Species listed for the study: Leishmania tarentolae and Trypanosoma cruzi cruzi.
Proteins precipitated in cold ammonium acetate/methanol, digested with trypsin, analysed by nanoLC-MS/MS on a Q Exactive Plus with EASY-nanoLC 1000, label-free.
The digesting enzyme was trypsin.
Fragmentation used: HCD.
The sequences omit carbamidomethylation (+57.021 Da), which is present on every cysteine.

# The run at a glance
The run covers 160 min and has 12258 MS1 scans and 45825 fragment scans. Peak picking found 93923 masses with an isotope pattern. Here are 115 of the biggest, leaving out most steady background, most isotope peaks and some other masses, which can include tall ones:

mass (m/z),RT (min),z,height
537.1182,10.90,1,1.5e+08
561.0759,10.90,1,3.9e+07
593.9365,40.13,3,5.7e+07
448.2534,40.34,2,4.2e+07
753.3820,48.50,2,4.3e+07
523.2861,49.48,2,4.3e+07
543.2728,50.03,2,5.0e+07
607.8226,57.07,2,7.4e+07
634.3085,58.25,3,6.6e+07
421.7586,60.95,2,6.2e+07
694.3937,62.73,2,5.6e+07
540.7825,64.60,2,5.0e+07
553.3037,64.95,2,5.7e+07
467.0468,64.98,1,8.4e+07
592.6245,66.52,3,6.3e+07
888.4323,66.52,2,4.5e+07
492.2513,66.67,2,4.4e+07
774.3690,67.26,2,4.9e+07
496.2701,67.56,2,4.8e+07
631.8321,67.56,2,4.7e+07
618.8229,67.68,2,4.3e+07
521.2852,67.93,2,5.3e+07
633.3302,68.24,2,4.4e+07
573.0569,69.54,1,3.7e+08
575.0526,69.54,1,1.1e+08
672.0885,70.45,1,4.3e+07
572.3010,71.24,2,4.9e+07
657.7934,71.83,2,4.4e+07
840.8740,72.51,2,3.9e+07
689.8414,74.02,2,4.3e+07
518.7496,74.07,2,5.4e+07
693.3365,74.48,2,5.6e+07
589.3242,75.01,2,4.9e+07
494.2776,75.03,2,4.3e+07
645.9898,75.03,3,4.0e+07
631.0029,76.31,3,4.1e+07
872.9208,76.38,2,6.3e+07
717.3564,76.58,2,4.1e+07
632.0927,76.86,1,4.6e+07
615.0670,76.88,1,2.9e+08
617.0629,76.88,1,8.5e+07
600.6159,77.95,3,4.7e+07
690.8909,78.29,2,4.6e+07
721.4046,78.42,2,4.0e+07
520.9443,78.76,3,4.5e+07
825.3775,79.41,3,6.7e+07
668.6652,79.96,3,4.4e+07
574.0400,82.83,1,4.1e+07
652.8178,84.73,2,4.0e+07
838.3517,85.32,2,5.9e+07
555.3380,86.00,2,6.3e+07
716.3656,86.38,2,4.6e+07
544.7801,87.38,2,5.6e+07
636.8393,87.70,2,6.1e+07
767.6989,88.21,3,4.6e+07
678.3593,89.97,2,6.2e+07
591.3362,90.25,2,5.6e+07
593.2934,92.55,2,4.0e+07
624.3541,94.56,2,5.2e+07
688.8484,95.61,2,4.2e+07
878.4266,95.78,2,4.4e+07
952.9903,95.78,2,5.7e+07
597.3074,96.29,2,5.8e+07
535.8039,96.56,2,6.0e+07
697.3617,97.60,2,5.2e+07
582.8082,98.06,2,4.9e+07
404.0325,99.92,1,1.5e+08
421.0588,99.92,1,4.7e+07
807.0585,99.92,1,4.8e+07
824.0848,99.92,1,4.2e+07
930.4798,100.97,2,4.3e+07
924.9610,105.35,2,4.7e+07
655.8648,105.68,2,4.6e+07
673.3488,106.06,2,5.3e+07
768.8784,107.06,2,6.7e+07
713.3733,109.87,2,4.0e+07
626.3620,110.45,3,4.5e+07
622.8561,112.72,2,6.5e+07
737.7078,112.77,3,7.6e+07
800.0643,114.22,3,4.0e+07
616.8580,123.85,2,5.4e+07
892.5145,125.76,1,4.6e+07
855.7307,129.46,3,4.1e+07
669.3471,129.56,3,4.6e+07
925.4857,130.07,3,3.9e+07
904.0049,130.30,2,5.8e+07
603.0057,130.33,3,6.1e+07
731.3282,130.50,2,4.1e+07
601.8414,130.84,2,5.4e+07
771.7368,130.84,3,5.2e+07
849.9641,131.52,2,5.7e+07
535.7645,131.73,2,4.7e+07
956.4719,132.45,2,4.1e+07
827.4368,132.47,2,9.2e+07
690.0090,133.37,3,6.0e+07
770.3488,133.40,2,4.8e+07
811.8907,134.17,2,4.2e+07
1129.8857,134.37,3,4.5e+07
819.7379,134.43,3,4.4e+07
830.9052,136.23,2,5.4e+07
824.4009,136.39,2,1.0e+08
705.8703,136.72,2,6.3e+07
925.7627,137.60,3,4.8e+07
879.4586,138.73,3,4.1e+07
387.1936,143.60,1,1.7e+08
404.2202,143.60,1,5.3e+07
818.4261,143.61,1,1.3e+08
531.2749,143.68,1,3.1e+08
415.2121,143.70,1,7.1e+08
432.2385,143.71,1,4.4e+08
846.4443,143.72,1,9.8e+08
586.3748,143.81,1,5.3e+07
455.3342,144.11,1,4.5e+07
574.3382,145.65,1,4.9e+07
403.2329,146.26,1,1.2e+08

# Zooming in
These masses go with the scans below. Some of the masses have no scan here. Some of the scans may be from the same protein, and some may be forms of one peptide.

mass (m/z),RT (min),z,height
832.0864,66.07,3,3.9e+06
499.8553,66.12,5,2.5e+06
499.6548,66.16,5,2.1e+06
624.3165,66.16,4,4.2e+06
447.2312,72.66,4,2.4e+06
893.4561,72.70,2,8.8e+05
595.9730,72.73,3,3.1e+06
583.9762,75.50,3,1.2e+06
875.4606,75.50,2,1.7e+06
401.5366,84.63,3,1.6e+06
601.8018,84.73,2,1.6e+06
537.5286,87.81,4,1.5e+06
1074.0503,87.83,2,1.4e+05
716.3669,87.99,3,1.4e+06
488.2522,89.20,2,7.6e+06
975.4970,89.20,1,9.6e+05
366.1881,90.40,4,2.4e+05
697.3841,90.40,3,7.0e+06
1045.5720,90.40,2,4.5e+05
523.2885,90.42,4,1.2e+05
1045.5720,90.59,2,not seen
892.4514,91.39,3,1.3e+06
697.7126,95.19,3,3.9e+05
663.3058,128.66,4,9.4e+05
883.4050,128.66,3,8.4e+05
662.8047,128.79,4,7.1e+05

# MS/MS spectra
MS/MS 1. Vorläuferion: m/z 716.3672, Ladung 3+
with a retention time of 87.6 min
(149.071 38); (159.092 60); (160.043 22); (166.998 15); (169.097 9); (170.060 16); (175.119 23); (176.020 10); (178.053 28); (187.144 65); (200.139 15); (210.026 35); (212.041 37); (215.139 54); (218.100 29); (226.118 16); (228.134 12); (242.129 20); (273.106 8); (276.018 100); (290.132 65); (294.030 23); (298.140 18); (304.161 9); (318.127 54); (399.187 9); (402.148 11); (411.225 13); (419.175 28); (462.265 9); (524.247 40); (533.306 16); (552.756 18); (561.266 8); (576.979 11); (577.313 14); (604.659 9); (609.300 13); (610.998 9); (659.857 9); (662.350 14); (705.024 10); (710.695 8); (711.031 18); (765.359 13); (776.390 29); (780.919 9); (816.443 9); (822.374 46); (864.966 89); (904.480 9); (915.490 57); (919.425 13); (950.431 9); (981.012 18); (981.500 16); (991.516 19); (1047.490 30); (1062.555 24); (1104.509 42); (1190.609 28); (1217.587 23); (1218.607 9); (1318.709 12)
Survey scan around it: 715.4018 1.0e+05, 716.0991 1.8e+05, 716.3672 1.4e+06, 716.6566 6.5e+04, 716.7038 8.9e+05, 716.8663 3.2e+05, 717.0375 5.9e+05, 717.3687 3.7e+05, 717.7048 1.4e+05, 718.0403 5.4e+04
ID: WMTPAELKQASKNEASTVR
Assignment confidence: 99%
Next best: none close
Peak annotations: imm. W (159.092); y1 (175.119); a2 (290.132); internal-PAE (298.140); b2 (318.127); internal-TPAE (399.187); internal-PAEL (411.225); b3 (419.175); y4 (462.265); y5 (533.306); y16^3 (576.979); y16^3 13C (577.313); y12^2 (659.857); y6 (662.350); parent-NH3^3 (710.695); parent-NH3^3 13C (711.031); y7 (776.390); y14^2 (780.919); y15^2 (816.443); y16^2 (864.966); y8 (904.480); y17^2 (915.490); y18^2 (981.012); y9 (991.516); y10 (1062.555); y11 (1190.609); y12 (1318.709)

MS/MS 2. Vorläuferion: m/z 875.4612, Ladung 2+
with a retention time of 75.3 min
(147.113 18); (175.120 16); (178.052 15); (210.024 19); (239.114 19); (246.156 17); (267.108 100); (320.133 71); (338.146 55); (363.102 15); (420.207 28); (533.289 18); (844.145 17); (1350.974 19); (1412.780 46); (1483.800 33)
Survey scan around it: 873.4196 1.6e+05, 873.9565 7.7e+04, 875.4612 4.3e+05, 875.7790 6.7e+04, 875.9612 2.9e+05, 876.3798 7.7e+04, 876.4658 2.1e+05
ID: HEAPALQNSAVVLSADK
Assignment confidence: 90%
Next best: none close
Peak annotations: y1 (147.113); a2 (239.114); b2 (267.108); b3-H2O (320.133); b3 (338.146); y4 (420.207); y5 (533.289); y14 (1412.780); y15 (1483.800)

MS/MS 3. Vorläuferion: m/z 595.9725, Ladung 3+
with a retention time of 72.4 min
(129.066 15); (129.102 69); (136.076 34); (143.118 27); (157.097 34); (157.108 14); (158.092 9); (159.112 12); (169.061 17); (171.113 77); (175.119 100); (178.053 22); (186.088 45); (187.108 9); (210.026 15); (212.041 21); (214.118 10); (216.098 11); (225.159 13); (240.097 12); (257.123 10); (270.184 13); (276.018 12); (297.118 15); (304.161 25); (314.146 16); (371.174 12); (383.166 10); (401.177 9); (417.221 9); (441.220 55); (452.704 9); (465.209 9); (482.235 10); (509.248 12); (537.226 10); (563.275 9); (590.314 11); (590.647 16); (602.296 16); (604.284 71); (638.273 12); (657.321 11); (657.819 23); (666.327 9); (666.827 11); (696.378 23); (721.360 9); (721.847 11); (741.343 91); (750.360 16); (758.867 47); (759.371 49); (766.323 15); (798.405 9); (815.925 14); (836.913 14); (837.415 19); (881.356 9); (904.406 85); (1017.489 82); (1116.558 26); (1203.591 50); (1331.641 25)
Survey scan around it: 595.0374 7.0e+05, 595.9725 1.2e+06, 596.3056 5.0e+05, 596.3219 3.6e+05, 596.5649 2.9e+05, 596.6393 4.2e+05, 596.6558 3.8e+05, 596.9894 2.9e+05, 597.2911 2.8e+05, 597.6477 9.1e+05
ID: LGVGQQSVLYHYHER
Assignment confidence: 99%
Next best: none close
Peak annotations: internal-GV-CO (129.102); imm. Y (136.076); a2 (143.118); internal-GV (157.097); y1-H2O (157.108); y1-NH3 (158.092); internal-SV-CO (159.112); b2 (171.113); y1 (175.119); internal-GQ (186.088); internal-SV (187.108); internal-GVG (214.118); internal-QS (216.098); internal-QQ (257.123); b3 (270.184); y2 (304.161); internal-GQQ (314.146); y5^2 (371.174); internal-GQQS (401.177); y3 (441.220); y6^2 (452.704); y7^2 (509.248); y9^2 (602.296); y4 (604.284); y10-H2O^2 (657.321); y10-NH3^2 (657.819); y10^2 (666.327); y10^2 13C (666.827); y11-NH3^2 (721.847); y5 (741.343); y12-NH3^2 (750.360); y12^2 (758.867); y12^2 13C (759.371); y14^2 (836.913); y14^2 13C (837.415); y6 (904.406); y7 (1017.489); y8 (1116.558); y9 (1203.591); y10 (1331.641)

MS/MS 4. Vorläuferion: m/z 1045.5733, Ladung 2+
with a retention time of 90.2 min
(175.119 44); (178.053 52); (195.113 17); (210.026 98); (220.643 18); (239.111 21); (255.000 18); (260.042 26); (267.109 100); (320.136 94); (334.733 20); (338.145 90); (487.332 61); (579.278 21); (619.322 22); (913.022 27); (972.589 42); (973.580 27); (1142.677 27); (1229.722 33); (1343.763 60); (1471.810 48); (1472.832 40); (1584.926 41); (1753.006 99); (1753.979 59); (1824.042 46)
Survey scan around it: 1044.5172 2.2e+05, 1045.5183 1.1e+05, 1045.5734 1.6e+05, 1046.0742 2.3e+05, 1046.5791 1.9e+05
Compared with scan 2, the neutral mass is about 340.22 Da heavier. Recurring here: that scan's b2 and b3. Moved by the same mass: scan 2's y1 to 487.332 (y4 here), y14 to 1753.006 (y17 here), y15 to 1824.042 (y18 here).
ID: HEAPALQNSAVVLSADKLAR
Assignment confidence: 99%
Next best: none close
Peak annotations: y1 (175.119); a2 (239.111); b2 (267.109); b3-H2O (320.136); b3 (338.145); y4 (487.332); b6 (619.322); y9 (972.589); y11 (1142.677); y12 (1229.722); y13 (1343.763); y14 (1471.810); y15 (1584.926); y17 (1753.006); y18 (1824.042)

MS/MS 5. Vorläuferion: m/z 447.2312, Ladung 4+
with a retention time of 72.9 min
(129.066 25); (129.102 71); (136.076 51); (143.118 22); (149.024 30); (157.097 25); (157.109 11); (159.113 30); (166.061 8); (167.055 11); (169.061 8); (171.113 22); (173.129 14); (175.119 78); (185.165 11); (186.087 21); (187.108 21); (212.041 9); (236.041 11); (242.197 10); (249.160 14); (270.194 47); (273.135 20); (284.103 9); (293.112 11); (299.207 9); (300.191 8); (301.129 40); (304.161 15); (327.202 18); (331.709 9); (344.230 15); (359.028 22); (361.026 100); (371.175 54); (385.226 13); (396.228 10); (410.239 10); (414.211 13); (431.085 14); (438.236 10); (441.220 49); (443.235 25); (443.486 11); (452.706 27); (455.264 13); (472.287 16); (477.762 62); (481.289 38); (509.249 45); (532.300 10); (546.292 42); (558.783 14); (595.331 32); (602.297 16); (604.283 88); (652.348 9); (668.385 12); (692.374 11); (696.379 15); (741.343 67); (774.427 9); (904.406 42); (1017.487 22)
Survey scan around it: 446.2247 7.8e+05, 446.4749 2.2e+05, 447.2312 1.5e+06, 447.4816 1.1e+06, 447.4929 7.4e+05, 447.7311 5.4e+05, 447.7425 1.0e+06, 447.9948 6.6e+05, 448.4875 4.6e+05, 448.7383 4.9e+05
The same neutral mass as scan 3, at another charge and at about the same time. The peaks in common include that scan's y4, y5, y5^2, y6, y6^2, y7, y7^2 and y9^2.
ID: LGVGQQSVLYHYHER
Assignment confidence: 99%
Next best: none close
Peak annotations: internal-GV-CO (129.102); imm. Y (136.076); a2 (143.118); internal-GV (157.097); y1-H2O (157.109); internal-SV-CO (159.113); b2 (171.113); y1 (175.119); internal-GQ (186.087); internal-SV (187.108); internal-YH-CO (273.135); a4 (299.207); internal-SVL (300.191); internal-YH (301.129); y2 (304.161); b4 (327.202); y5^2 (371.175); internal-LYH (414.211); b5-NH3 (438.236); y3 (441.220); y6^2 (452.706); b5 (455.264); y7^2 (509.249); y8^2 (558.783); y9^2 (602.297); y4 (604.283); y5 (741.343); y6 (904.406); y7 (1017.487)

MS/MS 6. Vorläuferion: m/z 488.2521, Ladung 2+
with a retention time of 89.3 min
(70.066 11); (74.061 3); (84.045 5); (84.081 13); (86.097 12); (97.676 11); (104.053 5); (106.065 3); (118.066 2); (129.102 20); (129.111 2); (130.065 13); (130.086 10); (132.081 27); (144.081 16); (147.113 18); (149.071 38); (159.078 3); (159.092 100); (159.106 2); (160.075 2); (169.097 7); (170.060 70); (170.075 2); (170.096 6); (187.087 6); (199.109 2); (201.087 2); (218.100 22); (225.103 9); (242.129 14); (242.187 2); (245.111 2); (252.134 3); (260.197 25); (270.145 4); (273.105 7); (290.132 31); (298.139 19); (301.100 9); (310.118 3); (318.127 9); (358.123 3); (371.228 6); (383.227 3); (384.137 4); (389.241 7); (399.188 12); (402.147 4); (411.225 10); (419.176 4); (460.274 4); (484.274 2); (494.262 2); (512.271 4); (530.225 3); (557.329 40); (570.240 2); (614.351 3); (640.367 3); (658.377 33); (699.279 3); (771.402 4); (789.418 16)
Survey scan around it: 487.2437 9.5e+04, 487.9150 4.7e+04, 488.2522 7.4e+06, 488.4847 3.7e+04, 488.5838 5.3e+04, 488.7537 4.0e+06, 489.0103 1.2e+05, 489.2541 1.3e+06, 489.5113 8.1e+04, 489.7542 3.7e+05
ID: WMTPAELK
Assignment confidence: 99%
Next best: none close
Peak annotations: imm. P (70.066); imm. T (74.061); imm. E-H2O (84.045); imm. K-NH3 (84.081); imm. L/I (86.097); imm. M (104.053); y1-H2O (129.102); y1-NH3 (130.086); y1 (147.113); imm. W (159.092); internal-PA (169.097); internal-TP (199.109); internal-AE (201.087); y2-H2O (242.187); internal-TPA-H2O (252.134); y2 (260.197); internal-TPA (270.145); a2 (290.132); internal-PAE (298.139); b2 (318.127); y3-H2O (371.228); y3 (389.241); internal-TPAE (399.188); internal-PAEL (411.225); b3 (419.176); y4 (460.274); y5 (557.329); y6-H2O (640.367); y6 (658.377); y7-H2O (771.402); y7 (789.418)

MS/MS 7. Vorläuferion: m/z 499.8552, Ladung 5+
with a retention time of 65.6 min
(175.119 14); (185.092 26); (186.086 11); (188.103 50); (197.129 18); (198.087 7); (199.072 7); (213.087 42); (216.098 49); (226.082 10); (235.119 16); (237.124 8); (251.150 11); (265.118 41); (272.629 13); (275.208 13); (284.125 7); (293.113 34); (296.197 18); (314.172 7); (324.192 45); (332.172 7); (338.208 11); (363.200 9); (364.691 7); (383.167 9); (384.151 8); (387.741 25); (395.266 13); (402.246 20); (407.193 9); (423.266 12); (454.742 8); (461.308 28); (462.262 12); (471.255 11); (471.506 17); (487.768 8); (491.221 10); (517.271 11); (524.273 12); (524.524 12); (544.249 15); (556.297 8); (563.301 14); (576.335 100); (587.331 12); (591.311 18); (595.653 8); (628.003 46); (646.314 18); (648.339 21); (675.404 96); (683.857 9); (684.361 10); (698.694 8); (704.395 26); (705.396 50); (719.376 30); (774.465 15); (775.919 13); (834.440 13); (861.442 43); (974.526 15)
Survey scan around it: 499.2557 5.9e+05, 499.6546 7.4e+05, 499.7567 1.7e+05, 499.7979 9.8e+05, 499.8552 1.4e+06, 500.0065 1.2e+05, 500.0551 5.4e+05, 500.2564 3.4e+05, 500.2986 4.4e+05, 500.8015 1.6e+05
ID: NTGGAPDPPHIAAPSHLSKEDVQR isolated at M+1
Assignment confidence: 99%
Next best: none close
Peak annotations: y1 (175.119); internal-GGA (186.086); a2 (188.103); b2-H2O (198.087); b2-NH3 (199.072); b2 (216.098); internal-APD (284.125); internal-PPH (332.172); b5-H2O (383.167); b5-NH3 (384.151); y3 (402.246); internal-PDPP (407.193); y8^2 (487.768); y4 (517.271); internal-PDPPH (544.249); y9^2 (556.297); y15^3 (563.301); internal-PPHIAA (587.331); y16^3 (595.653); y17^3 (628.003); y5 (646.314); y11^2 (648.339); y12^2 (683.857); y12^2 13C (684.361); y19^3 (698.694); y13^2 (719.376); y14^2 (775.919); y7 (861.442); y8 (974.526)

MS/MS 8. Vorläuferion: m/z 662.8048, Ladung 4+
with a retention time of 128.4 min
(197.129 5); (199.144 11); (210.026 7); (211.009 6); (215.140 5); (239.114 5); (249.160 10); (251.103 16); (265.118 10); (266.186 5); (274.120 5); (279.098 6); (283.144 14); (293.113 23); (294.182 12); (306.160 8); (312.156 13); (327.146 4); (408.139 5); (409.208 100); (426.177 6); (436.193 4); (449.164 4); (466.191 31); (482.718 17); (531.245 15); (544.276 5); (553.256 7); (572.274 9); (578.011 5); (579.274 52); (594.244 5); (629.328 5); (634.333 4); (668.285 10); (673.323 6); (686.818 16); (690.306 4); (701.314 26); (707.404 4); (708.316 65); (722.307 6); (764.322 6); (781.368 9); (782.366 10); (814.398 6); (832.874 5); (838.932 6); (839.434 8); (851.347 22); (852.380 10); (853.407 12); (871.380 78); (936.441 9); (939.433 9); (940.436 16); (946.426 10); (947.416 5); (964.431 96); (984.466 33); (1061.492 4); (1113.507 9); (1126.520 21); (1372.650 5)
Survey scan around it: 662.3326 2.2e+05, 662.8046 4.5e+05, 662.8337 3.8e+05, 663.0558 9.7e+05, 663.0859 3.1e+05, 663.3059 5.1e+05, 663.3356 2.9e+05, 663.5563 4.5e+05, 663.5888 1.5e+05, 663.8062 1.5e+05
ID: THSHMQELPPVDYELYELCMR
Assignment confidence: 99%
Next best: none close
Peak annotations: internal-PV (197.129); b2 (239.114); internal-DY-CO (251.103); internal-YE-CO (265.118); internal-LC (274.120); internal-DY (279.098); internal-YE (293.113); internal-PPV (294.182); y2 (306.160); internal-PVD (312.156); internal-DYE (408.139); internal-PPVD (409.208); b7^2 (426.177); y6^2 (436.193); y3-NH3 (449.164); y3 (466.191); b8^2 (482.718); b9^2 (531.245); internal-PPVDY (572.274); y4 (579.274); b5 (594.244); b12^2 (686.818); y5-H2O (690.306); internal-PPVDYE (701.314); y5 (708.316); b6 (722.307); b14^2 (832.874); b7 (851.347); y6 (871.380); a8 (936.441); b8-H2O (946.426); b8 (964.431); y7 (984.466); b9 (1061.492); y8 (1113.507)

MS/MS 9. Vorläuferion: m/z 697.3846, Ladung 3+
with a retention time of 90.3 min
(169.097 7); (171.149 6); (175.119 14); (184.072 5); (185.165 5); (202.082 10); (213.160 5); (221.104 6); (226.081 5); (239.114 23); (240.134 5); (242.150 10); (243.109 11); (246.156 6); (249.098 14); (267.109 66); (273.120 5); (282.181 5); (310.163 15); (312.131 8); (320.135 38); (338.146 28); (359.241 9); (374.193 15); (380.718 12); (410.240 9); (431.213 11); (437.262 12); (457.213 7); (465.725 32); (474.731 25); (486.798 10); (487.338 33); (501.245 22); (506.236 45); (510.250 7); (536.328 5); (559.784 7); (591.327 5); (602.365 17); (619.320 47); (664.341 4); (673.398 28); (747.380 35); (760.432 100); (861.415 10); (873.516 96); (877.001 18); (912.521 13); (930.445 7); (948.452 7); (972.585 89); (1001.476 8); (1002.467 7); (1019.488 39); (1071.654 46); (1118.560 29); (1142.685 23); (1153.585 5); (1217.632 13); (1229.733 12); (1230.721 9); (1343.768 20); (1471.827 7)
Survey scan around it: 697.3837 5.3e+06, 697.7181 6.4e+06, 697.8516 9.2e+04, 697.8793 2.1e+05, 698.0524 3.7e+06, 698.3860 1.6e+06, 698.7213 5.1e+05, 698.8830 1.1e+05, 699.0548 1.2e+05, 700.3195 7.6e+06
Same neutral mass as scan 4, in a different charge state and at about the same time. Shared peaks include scan 4's b6, y1, y4, y9, y11, y12, y13 and y14.
ID: HEAPALQNSAVVLSADKLAR
Assignment confidence: 99%
Next best: none close
Peak annotations: internal-AP (169.097); y1 (175.119); internal-NS-H2O (184.072); internal-VL-CO (185.165); internal-NS (202.082); internal-VL (213.160); a2 (239.114); internal-APA (240.134); internal-LQ (242.150); internal-QN (243.109); y2 (246.156); b2-H2O (249.098); b2 (267.109); internal-NSA (273.120); internal-PAL (282.181); b6^2 (310.163); b3-H2O (320.135); b3 (338.146); y3 (359.241); b7^2 (374.193); y7^2 (380.718); internal-PALQ (410.240); b8^2 (431.213); y8^2 (437.262); b9-H2O^2 (465.725); b9^2 (474.731); y9^2 (486.798); y4 (487.338); b10-H2O^2 (501.245); b5 (506.236); b10^2 (510.250); y10^2 (536.328); b11^2 (559.784); a6 (591.327); y5 (602.365); b6 (619.320); y6 (673.398); b7 (747.380); y7 (760.432); b8 (861.415); y8 (873.516); y17^2 (877.001); y18^2 (912.521); b9-H2O (930.445); b9 (948.452); y9 (972.585); b10-H2O (1001.476); b10-NH3 (1002.467); b10 (1019.488); y10 (1071.654); b11 (1118.560); y11 (1142.685); b12 (1217.632); y12 (1229.733); y13 (1343.768); y14 (1471.827)

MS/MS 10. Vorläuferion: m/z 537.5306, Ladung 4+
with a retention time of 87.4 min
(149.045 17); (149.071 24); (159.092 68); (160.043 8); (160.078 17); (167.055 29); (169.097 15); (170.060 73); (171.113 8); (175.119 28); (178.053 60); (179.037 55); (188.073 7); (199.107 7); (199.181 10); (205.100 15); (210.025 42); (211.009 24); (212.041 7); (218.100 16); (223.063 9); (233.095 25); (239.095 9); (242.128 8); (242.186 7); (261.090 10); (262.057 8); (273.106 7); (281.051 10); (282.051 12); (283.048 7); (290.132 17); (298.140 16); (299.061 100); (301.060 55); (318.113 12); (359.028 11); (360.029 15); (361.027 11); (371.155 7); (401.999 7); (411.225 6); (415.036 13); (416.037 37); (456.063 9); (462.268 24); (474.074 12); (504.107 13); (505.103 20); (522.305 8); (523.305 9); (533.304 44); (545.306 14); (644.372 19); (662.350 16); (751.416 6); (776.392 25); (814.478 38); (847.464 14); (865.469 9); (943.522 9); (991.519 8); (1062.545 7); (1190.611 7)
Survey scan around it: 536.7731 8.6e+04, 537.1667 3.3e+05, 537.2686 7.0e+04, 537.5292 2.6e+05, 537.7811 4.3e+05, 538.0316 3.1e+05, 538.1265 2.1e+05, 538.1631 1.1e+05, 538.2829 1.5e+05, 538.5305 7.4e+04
The same neutral mass as scan 1, in a different charge state and at about the same time. Recurring here: that scan's y1, y4, y5, y6, y7, y9, y10 and y11.
ID: WMTPAELKQASKNEASTVR
Assignment confidence: 90%
Next best: none close
Peak annotations: imm. W (159.092); y1 (175.119); a2 (290.132); y4 (462.268); y5 (533.304); y6 (662.350); y7 (776.392); y9 (991.519); y10 (1062.545); y11 (1190.611)
Apparently also in the isolation window: MEGLVEQLR, 2+, precursor 537.78. Ions: b2 (261.090); b3 (318.113); y4 (545.306); y5 (644.372); y7 (814.478); y8 (943.522)

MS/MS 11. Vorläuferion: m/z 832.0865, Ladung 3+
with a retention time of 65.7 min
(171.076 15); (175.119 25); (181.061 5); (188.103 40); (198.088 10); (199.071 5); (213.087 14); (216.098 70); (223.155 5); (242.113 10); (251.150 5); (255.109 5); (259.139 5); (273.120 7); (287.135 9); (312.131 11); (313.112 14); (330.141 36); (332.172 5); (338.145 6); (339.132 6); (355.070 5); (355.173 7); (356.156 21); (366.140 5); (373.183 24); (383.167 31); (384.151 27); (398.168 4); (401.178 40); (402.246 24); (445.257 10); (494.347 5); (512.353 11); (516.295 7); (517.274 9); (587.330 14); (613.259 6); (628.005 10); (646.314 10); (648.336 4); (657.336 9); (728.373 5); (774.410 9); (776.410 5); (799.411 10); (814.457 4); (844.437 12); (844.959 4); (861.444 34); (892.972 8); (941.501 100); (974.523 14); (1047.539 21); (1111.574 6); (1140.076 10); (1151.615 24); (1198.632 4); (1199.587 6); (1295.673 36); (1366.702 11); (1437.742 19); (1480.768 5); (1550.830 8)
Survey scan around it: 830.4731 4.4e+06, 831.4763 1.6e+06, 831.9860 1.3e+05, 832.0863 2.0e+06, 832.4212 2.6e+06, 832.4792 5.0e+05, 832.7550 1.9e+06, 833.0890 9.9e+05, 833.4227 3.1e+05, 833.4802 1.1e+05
ID: NTGGAPDPPHIAAPSHLSKEDVQR
Assignment confidence: 99%
Next best: none close
Peak annotations: y1 (175.119); a2 (188.103); b2-H2O (198.088); b2-NH3 (199.071); internal-PD (213.087); b2 (216.098); internal-HI-CO (223.155); internal-HI (251.150); b3-H2O (255.109); y4^2 (259.139); b3 (273.120); internal-TGGA (287.135); b4-H2O (312.131); b4-NH3 (313.112); b4 (330.141); internal-PPH (332.172); a5 (373.183); b5-H2O (383.167); b5-NH3 (384.151); b5 (401.178); y3 (402.246); internal-PPHI (445.257); internal-PPHIA (516.295); y4 (517.274); internal-PPHIAA (587.330); b7 (613.259); y5 (646.314); y11^2 (648.336); internal-PDPPHI (657.336); y6 (774.410); y15^2 (844.437); y7 (861.444); y16^2 (892.972); y17^2 (941.501); y8 (974.523); y19^2 (1047.539); y9 (1111.574); y22^2 (1140.076); y10 (1198.632); b13 (1199.587); y11 (1295.673); y12 (1366.702); y13 (1437.742); y14 (1550.830)

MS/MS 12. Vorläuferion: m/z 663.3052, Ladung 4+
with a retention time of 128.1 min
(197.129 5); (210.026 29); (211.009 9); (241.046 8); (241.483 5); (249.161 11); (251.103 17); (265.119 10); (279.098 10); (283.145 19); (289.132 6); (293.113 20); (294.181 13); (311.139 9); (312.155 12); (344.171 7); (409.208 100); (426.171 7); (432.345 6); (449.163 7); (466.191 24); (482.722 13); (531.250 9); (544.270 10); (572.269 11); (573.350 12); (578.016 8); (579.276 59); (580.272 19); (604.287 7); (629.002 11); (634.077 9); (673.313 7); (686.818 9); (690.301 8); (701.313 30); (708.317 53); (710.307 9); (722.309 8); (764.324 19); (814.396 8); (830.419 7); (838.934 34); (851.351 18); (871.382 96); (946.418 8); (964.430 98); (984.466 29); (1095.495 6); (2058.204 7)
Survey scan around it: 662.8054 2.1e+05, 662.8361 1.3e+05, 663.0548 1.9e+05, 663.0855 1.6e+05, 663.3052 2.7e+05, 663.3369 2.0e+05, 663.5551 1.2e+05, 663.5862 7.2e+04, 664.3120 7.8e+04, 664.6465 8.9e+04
ID: THSHMQELPPVDYELYELCMR isolated at M+2
Assignment confidence: 99%
Next best: none close
Peak annotations: internal-PV (197.129); internal-DY-CO (251.103); internal-YE-CO (265.119); internal-DY (279.098); y2-NH3 (289.132); internal-YE (293.113); internal-PPV (294.181); internal-PVD (312.155); internal-PPVD (409.208); b7^2 (426.171); y3-NH3 (449.163); y3 (466.191); b8^2 (482.722); b9^2 (531.250); internal-PPVDY (572.269); y4 (579.276); b12^2 (686.818); y5-H2O (690.301); internal-PPVDYE (701.313); y5 (708.317); b6 (722.309); b7 (851.351); y6 (871.382); b8-H2O (946.418); b8 (964.430); y7 (984.466); y8-H2O (1095.495)

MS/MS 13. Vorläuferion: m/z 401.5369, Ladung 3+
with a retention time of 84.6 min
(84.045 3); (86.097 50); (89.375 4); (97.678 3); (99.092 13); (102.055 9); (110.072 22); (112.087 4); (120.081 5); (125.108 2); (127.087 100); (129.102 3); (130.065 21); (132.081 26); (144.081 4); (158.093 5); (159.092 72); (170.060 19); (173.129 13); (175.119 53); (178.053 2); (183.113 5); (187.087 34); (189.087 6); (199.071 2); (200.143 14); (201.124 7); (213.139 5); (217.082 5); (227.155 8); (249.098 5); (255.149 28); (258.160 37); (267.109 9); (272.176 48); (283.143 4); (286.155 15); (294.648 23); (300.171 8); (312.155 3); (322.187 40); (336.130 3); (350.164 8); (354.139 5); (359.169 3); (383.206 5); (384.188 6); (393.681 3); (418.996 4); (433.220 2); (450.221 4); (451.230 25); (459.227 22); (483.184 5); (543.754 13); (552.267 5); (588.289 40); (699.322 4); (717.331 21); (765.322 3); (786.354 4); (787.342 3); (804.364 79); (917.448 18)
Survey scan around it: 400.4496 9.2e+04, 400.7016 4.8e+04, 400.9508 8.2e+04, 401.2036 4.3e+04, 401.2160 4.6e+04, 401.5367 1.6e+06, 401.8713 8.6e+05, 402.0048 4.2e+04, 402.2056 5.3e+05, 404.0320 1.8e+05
ID: VWLSEHEFR
Assignment confidence: 99%
Next best: none close
Peak annotations: imm. E-H2O (84.045); imm. L/I (86.097); imm. E (102.055); imm. H (110.072); imm. R-NH3 (112.087); imm. F (120.081); y1-NH3 (158.093); imm. W (159.092); internal-LS-CO (173.129); y1 (175.119); internal-LS-H2O (183.113); internal-SE-CO (189.087); internal-SE-H2O (199.071); internal-LS (201.124); internal-SE (217.082); internal-EH-H2O (249.098); a2 (258.160); internal-EH (267.109); internal-WL-CO (272.176); b2 (286.155); y4^2 (294.648); internal-WL (300.171); y2 (322.187); internal-SEH-H2O (336.130); y5-H2O^2 (350.164); internal-SEH (354.139); y5^2 (359.169); y6-H2O^2 (393.681); y3-H2O (433.220); y7-H2O^2 (450.221); y3 (451.230); y7^2 (459.227); internal-SEHE (483.184); y8-NH3^2 (543.754); y8^2 (552.267); y4 (588.289); y5-H2O (699.322); y5 (717.331); y6-H2O (786.354); y6-NH3 (787.342); y6 (804.364); y7 (917.448)

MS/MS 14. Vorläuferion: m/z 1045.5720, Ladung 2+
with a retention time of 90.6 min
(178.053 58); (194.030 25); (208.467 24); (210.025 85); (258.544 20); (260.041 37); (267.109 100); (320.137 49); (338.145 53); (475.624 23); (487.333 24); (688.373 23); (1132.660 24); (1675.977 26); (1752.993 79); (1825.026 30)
The same neutral mass as scan 9, in a different charge state and at about the same time. The peaks in common include that scan's b2, b3 and y4.
ID: HEAPALQNSAVVLSADKLAR
Assignment confidence: 60%
Next best: another sequence or form - 40%
Peak annotations: b2 (267.109); b3-H2O (320.137); b3 (338.145); y4 (487.333); y17 (1752.993)

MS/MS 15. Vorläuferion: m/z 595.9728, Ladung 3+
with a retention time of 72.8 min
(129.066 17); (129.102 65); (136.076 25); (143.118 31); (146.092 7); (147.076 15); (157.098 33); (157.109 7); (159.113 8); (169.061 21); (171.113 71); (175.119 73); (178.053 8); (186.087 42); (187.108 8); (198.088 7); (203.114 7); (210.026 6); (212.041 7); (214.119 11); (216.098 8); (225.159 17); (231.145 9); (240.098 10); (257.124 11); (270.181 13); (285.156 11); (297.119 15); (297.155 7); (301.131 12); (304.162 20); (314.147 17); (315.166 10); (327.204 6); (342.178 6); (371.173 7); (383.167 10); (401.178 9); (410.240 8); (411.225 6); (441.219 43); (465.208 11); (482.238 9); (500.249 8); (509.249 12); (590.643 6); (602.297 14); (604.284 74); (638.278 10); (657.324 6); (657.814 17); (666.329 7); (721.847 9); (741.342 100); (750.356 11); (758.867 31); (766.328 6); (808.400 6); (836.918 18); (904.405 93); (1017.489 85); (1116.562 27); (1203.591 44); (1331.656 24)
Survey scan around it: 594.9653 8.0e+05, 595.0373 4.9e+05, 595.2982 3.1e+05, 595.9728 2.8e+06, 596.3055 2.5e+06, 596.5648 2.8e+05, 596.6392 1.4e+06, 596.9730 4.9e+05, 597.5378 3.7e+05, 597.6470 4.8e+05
The same neutral mass as scan 5, in a different charge state and at about the same time. Shared peaks include scan 5's y3, y4, y5, y5^2, y6, y7, y7^2 and y9^2.
ID: LGVGQQSVLYHYHER
Assignment confidence: 99%
Next best: none close
Peak annotations: internal-GV-CO (129.102); imm. Y (136.076); a2 (143.118); internal-GV (157.098); y1-H2O (157.109); internal-SV-CO (159.113); b2 (171.113); y1 (175.119); internal-GQ (186.087); internal-SV (187.108); internal-QS-H2O (198.088); internal-GVG (214.119); internal-QS (216.098); internal-QQ (257.124); b3 (270.181); internal-VGQ (285.156); internal-QSV-H2O (297.155); internal-YH (301.131); y2 (304.162); internal-GQQ (314.147); internal-QSV (315.166); b4 (327.204); internal-GVGQ (342.178); y5^2 (371.173); internal-GQQS (401.178); y3 (441.219); y7-H2O^2 (500.249); y7^2 (509.249); y9^2 (602.297); y4 (604.284); y10-H2O^2 (657.324); y10-NH3^2 (657.814); y10^2 (666.329); y11-NH3^2 (721.847); y5 (741.342); y12-NH3^2 (750.356); y12^2 (758.867); y13^2 (808.400); y14^2 (836.918); y6 (904.405); y7 (1017.489); y8 (1116.562); y9 (1203.591); y10 (1331.656)

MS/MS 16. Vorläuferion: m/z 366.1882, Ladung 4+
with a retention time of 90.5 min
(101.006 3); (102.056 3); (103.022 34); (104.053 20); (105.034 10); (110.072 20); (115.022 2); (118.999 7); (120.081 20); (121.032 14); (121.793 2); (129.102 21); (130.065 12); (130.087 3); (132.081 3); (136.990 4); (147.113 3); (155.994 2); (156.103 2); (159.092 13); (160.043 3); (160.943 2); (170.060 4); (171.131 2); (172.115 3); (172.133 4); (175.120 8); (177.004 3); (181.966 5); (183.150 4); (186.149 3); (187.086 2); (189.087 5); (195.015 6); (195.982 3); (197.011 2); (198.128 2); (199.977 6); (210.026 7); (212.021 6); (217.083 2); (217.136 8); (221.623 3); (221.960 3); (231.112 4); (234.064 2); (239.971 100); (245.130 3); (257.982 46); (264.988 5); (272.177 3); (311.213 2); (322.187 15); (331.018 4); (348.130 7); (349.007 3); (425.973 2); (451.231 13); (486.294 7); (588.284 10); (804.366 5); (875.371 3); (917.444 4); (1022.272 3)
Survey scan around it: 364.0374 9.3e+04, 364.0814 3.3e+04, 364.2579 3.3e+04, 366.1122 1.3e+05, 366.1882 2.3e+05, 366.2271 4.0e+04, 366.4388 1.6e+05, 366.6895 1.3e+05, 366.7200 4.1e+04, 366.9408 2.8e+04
Relative to scan 13, the neutral mass is about 259.13 Da heavier. The peaks in common include that scan's y1, y2, y3, y4, y6 and y7.
ID: MKVWLSEHEFR
Assignment confidence: 99%
Next best: none close
Peak annotations: imm. E (102.056); imm. M (104.053); imm. H (110.072); imm. F (120.081); imm. W (159.092); y1 (175.120); y2 (322.187); y3 (451.231); y4 (588.284); y6 (804.366); y7 (917.444)

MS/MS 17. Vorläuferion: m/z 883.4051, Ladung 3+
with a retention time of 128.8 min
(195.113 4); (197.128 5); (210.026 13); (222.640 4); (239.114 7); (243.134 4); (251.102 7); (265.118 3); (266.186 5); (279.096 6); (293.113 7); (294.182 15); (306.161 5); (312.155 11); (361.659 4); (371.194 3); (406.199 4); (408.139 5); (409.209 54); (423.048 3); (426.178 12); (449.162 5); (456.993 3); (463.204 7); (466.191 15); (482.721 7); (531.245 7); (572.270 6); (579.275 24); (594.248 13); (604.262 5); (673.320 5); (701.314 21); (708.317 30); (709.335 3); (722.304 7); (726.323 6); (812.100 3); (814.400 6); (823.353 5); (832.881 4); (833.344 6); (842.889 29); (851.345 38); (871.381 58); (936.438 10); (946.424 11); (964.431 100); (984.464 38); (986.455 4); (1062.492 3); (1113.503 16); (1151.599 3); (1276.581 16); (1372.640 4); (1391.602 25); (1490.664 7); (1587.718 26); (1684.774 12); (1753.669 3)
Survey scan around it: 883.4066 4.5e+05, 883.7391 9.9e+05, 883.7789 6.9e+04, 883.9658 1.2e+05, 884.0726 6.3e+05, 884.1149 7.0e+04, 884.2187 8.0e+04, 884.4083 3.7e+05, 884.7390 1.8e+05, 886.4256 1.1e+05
The same neutral mass as scan 8, in a different charge state and at about the same time. Shared peaks include that scan's b14^2, y2, y3, y4, y5, y6, y7 and y8.
ID: THSHMQELPPVDYELYELCMR
Assignment confidence: 99%
Next best: none close
Peak annotations: internal-PP (195.113); internal-PV (197.128); b2 (239.114); internal-EL (243.134); internal-DY-CO (251.102); internal-YE-CO (265.118); internal-DY (279.096); internal-YE (293.113); internal-PPV (294.182); y2 (306.161); internal-PVD (312.155); b6^2 (361.659); internal-QEL (371.194); internal-YEL (406.199); internal-DYE (408.139); internal-PPVD (409.209); b7^2 (426.178); y3-NH3 (449.162); b4 (463.204); y3 (466.191); b8^2 (482.721); b9^2 (531.245); internal-PPVDY (572.270); y4 (579.275); b5 (594.248); internal-PVDYE (604.262); internal-PPVDYE (701.314); y5 (708.317); b6 (722.304); a7 (823.353); b14^2 (832.881); b7-H2O (833.344); y13^2 (842.889); b7 (851.345); y6 (871.381); a8 (936.438); b8-H2O (946.424); b8 (964.431); y7 (984.464); y8 (1113.503); y9 (1276.581); b12 (1372.640); y10 (1391.602); y11 (1490.664); y12 (1587.718); y13 (1684.774)

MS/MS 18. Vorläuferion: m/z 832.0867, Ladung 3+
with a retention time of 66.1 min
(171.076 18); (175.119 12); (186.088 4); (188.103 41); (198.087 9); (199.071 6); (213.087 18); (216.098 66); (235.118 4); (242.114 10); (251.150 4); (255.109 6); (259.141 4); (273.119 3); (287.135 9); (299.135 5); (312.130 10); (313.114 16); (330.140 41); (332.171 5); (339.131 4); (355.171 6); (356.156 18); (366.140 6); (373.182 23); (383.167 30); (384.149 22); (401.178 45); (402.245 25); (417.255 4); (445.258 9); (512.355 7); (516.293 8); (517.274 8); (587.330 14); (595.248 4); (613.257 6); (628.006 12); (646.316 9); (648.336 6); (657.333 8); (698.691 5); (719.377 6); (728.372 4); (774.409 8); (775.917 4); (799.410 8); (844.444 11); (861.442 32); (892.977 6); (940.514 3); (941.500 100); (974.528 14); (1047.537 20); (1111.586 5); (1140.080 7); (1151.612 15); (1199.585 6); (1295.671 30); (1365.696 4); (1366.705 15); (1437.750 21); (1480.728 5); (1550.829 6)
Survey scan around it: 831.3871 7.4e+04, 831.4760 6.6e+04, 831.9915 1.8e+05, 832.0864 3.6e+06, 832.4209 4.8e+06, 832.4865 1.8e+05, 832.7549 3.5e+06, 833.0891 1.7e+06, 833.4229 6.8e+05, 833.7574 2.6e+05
Same precursor as scan 11 and at about the same time. The peaks in common include scan 11's y12, y13, y14, y15^2, y16^2, y17^2, y19^2 and y22^2.
ID: NTGGAPDPPHIAAPSHLSKEDVQR
Assignment confidence: 99%
Next best: none close
Peak annotations: y1 (175.119); internal-GGA (186.088); a2 (188.103); b2-H2O (198.087); b2-NH3 (199.071); internal-PD (213.087); b2 (216.098); internal-PH (235.118); internal-HI (251.150); b3-H2O (255.109); y4^2 (259.141); b3 (273.119); internal-TGGA (287.135); b4-H2O (312.130); b4-NH3 (313.114); b4 (330.140); internal-PPH (332.171); a5 (373.182); b5-H2O (383.167); b5-NH3 (384.149); b5 (401.178); y3 (402.245); internal-PPHI (445.258); internal-PPHIA (516.293); y4 (517.274); internal-PPHIAA (587.330); b7-H2O (595.248); b7 (613.257); y5 (646.316); y11^2 (648.336); internal-PDPPHI (657.333); y13^2 (719.377); y6 (774.409); y14^2 (775.917); y15^2 (844.444); y7 (861.442); y16^2 (892.977); y17^2 (941.500); y8 (974.528); y19^2 (1047.537); y9 (1111.586); y22^2 (1140.080); b13 (1199.585); y11 (1295.671); y12 (1366.705); y13 (1437.750); y14 (1550.829)

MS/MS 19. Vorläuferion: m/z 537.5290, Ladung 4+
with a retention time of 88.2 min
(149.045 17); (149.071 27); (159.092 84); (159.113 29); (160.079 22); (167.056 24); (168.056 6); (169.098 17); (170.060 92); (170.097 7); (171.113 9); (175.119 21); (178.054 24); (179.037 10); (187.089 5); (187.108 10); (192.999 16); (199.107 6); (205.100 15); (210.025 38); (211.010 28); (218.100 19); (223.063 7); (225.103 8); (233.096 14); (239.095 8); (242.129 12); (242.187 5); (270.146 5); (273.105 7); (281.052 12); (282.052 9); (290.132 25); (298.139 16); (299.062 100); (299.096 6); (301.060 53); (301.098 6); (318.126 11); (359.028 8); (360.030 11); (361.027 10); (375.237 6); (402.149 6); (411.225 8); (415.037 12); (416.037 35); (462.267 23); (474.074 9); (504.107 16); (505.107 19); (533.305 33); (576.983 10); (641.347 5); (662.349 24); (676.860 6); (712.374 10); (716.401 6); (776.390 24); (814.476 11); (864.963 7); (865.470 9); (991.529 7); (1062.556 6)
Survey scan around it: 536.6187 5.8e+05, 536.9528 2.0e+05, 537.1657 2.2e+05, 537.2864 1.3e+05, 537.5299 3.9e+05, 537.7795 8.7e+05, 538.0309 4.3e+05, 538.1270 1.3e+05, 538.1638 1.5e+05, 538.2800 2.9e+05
The same precursor as scan 10. Shared peaks include scan 10's y1, y4, y5, y6, y7, y9 and y10.
ID: WMTPAELKQASKNEASTVR
Assignment confidence: 99%
Next best: none close
Peak annotations: imm. W (159.092); y1 (175.119); internal-TPA (270.146); a2 (290.132); internal-PAE (298.139); b2 (318.126); y3 (375.237); internal-PAEL (411.225); y4 (462.267); y5 (533.305); y16^3 (576.983); y6 (662.349); y13^2 (716.401); y7 (776.390); y16^2 (864.963); y16^2 13C (865.470); y9 (991.529); y10 (1062.556)

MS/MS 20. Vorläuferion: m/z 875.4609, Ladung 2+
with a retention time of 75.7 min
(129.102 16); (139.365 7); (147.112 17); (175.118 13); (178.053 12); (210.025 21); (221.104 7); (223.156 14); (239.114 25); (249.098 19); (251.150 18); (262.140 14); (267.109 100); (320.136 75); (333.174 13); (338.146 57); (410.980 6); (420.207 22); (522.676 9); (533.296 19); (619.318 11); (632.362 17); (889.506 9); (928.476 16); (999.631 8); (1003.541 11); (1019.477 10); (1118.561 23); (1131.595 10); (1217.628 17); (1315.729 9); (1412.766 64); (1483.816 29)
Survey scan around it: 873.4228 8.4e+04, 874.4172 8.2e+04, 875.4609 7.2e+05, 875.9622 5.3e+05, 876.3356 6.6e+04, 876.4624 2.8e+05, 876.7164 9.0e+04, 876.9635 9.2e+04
The same precursor as scan 2 and at about the same time. Recurring here: that scan's b2, b3, y1, y4, y5, y14 and y15.
ID: HEAPALQNSAVVLSADK
Assignment confidence: 99%
Next best: none close
Peak annotations: y1-H2O (129.102); y1 (147.112); a2 (239.114); b2-H2O (249.098); y2 (262.140); b2 (267.109); b3-H2O (320.136); y3 (333.174); b3 (338.146); y4 (420.207); y5 (533.296); b6 (619.318); y6 (632.362); y9 (889.506); y10 (1003.541); b10 (1019.477); b11 (1118.561); y11 (1131.595); b12 (1217.628); y13 (1315.729); y14 (1412.766); y15 (1483.816)

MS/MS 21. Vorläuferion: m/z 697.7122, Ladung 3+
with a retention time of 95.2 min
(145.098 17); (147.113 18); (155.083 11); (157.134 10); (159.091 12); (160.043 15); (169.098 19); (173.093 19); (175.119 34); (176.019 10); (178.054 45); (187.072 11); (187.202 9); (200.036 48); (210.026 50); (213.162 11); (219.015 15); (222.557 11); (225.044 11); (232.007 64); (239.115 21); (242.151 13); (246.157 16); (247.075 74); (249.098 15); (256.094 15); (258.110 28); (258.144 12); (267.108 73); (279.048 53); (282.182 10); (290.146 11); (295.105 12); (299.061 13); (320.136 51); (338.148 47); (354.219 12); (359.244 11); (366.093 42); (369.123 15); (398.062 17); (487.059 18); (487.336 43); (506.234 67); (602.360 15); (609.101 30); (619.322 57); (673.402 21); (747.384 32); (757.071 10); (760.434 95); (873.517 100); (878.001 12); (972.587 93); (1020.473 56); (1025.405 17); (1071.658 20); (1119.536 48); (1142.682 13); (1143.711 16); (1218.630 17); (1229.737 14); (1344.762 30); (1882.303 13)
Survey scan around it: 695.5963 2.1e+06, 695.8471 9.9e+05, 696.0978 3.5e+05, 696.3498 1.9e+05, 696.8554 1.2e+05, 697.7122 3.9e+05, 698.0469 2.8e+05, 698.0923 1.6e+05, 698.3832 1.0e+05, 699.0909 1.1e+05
Against scan 4, the neutral mass is about 0.98 Da heavier. Recurring here: that scan's b2, b3, b6, y1, y4, y9, y11 and y12. Moved by the same mass: scan 4's y13 to 1344.762.
ID: HEAPALQN[Deamidated]SAVVLSADKLAR
Assignment confidence: 98%
Next best: none close
Peak annotations: internal-AP (169.098); y1 (175.119); internal-AD (187.072); internal-VL (213.162); a2 (239.115); internal-LQ (242.151); y2 (246.157); b2-H2O (249.098); internal-SAV (258.144); b2 (267.108); internal-PAL (282.182); b3-H2O (320.136); b3 (338.148); y3 (359.244); y4 (487.336); b5 (506.234); y5 (602.360); b6 (619.322); y6 (673.402); b7 (747.384); y7 (760.434); y8 (873.517); y9 (972.587); b10 (1020.473); y10 (1071.658); b11 (1119.536); y11 (1142.682); b12 (1218.630); y12 (1229.737); y13 (1344.762)

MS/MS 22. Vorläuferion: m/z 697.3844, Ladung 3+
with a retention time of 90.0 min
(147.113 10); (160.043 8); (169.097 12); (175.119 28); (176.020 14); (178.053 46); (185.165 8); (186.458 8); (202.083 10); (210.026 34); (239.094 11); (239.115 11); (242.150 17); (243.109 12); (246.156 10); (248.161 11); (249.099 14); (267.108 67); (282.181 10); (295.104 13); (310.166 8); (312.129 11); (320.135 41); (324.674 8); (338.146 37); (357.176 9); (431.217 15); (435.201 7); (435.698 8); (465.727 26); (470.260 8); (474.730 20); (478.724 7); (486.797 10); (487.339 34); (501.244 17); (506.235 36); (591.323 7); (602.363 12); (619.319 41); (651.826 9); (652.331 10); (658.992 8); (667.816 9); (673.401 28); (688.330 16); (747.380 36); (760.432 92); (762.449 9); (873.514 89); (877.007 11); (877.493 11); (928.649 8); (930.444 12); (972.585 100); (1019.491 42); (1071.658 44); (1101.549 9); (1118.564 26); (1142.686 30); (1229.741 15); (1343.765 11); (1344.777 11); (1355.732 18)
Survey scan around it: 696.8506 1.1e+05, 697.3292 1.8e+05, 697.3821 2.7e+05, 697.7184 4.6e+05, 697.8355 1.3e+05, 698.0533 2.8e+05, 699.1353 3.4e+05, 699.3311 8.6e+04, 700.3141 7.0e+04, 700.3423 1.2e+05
The same precursor as scan 9 and at about the same time. Recurring here: that scan's y8, y9, y9^2, y10, y11, y12, y13 and y17^2.
ID: HEAPALQNSAVVLSADKLAR
Assignment confidence: 99%
Next best: none close
Peak annotations: internal-AP (169.097); y1 (175.119); internal-NS (202.083); a2 (239.115); internal-LQ (242.150); internal-QN (243.109); y2 (246.156); b2-H2O (249.099); b2 (267.108); internal-PAL (282.181); b6^2 (310.166); b3-H2O (320.135); b3 (338.146); b8^2 (431.217); b4 (435.201); b9-H2O^2 (465.727); b9^2 (474.730); y9^2 (486.797); y4 (487.339); b10-H2O^2 (501.244); b5 (506.235); a6 (591.323); y5 (602.363); b6 (619.319); y6 (673.401); b7 (747.380); y7 (760.432); y8 (873.514); y17^2 (877.007); b9-H2O (930.444); y9 (972.585); b10 (1019.491); y10 (1071.658); b11-NH3 (1101.549); b11 (1118.564); y11 (1142.686); y12 (1229.741); y13 (1343.765); y13 13C (1344.777)

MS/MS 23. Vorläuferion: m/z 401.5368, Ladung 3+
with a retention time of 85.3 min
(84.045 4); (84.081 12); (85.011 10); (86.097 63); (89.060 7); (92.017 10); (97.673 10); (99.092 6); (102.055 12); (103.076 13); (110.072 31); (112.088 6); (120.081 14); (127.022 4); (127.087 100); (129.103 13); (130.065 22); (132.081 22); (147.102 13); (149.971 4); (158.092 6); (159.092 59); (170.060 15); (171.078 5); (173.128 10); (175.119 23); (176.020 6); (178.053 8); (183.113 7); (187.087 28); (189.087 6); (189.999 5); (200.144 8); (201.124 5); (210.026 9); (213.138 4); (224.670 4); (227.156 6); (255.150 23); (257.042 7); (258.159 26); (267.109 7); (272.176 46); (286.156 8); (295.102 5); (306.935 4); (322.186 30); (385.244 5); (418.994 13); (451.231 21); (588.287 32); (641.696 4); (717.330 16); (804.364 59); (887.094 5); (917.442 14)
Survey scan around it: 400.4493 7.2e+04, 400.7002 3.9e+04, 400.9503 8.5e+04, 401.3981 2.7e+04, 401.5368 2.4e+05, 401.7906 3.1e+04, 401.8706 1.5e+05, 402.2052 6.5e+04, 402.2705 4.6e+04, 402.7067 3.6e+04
Same precursor as scan 13. Shared peaks include that scan's b2, y1, y2, y3, y4, y5, y6 and y7.
ID: VWLSEHEFR
Assignment confidence: 98%
Next best: none close
Peak annotations: imm. E-H2O (84.045); imm. L/I (86.097); imm. E (102.055); imm. H (110.072); imm. R-NH3 (112.088); imm. F (120.081); y1-NH3 (158.092); imm. W (159.092); internal-LS-CO (173.128); y1 (175.119); internal-LS-H2O (183.113); internal-LS (201.124); a2 (258.159); internal-EH (267.109); b2 (286.156); y2 (322.186); y3 (451.231); y4 (588.287); y5 (717.330); y6 (804.364); y7 (917.442)

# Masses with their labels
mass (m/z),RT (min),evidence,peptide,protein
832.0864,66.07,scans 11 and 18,NTGGAPDPPHIAAPSHLSKEDVQR,Uncharacterized protein (A0A640KF08)
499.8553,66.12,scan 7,NTGGAPDPPHIAAPSHLSKEDVQR isolated at M+1,Uncharacterized protein (A0A640KF08)
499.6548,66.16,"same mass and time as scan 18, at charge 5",NTGGAPDPPHIAAPSHLSKEDVQR,Uncharacterized protein (A0A640KF08)
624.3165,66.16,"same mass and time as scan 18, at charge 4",NTGGAPDPPHIAAPSHLSKEDVQR,Uncharacterized protein (A0A640KF08)
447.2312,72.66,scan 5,LGVGQQSVLYHYHER,Uncharacterized protein (A0A640KF08)
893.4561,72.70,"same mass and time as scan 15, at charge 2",LGVGQQSVLYHYHER,Uncharacterized protein (A0A640KF08)
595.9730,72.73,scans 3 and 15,LGVGQQSVLYHYHER,Uncharacterized protein (A0A640KF08)
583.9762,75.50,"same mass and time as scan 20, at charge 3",HEAPALQNSAVVLSADK,Uncharacterized protein (A0A640KF08)
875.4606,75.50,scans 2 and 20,HEAPALQNSAVVLSADK,Uncharacterized protein (A0A640KF08)
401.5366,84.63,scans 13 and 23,VWLSEHEFR,Uncharacterized protein (A0A640KF08)
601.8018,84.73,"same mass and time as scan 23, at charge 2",VWLSEHEFR,Uncharacterized protein (A0A640KF08)
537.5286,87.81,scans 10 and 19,WMTPAELKQASKNEASTVR,Uncharacterized protein (A0A640KF08)
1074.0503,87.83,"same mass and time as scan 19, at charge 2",WMTPAELKQASKNEASTVR,Uncharacterized protein (A0A640KF08)
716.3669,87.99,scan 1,WMTPAELKQASKNEASTVR,Uncharacterized protein (A0A640KF08)
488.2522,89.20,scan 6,WMTPAELK,Uncharacterized protein (A0A640KF08)
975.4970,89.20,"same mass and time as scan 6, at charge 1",WMTPAELK,Uncharacterized protein (A0A640KF08)
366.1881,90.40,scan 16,MKVWLSEHEFR,Uncharacterized protein (A0A640KF08)
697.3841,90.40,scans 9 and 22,HEAPALQNSAVVLSADKLAR,Uncharacterized protein (A0A640KF08)
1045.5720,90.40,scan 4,HEAPALQNSAVVLSADKLAR,Uncharacterized protein (A0A640KF08)
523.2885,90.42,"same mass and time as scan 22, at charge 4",HEAPALQNSAVVLSADKLAR,Uncharacterized protein (A0A640KF08)
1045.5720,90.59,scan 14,HEAPALQNSAVVLSADKLAR (uncertain),"Uncharacterized protein (A0A640KF08), if the peptide is right"
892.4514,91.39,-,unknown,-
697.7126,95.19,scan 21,HEAPALQN[Deamidated]SAVVLSADKLAR,Uncharacterized protein (A0A640KF08)
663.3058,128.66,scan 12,THSHMQELPPVDYELYELCMR isolated at M+2,Uncharacterized protein (A0A640KF08)
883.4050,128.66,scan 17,THSHMQELPPVDYELYELCMR,Uncharacterized protein (A0A640KF08)
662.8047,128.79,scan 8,THSHMQELPPVDYELYELCMR,Uncharacterized protein (A0A640KF08)

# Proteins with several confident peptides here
- Scans 1, 2, 3, 4, 5, 6, 7, 8, 9, 10, 11, 12, 13, 15, 16, 17, 18, 19, 20, 21, 22 and 23: 9 peptides of Uncharacterized protein (LtaPh_1708400, A0A640KF08). These scans cover residues 558-587, 682-701, 705-740 and 757-780 of its 807 residues. Scan 14 may belong here too.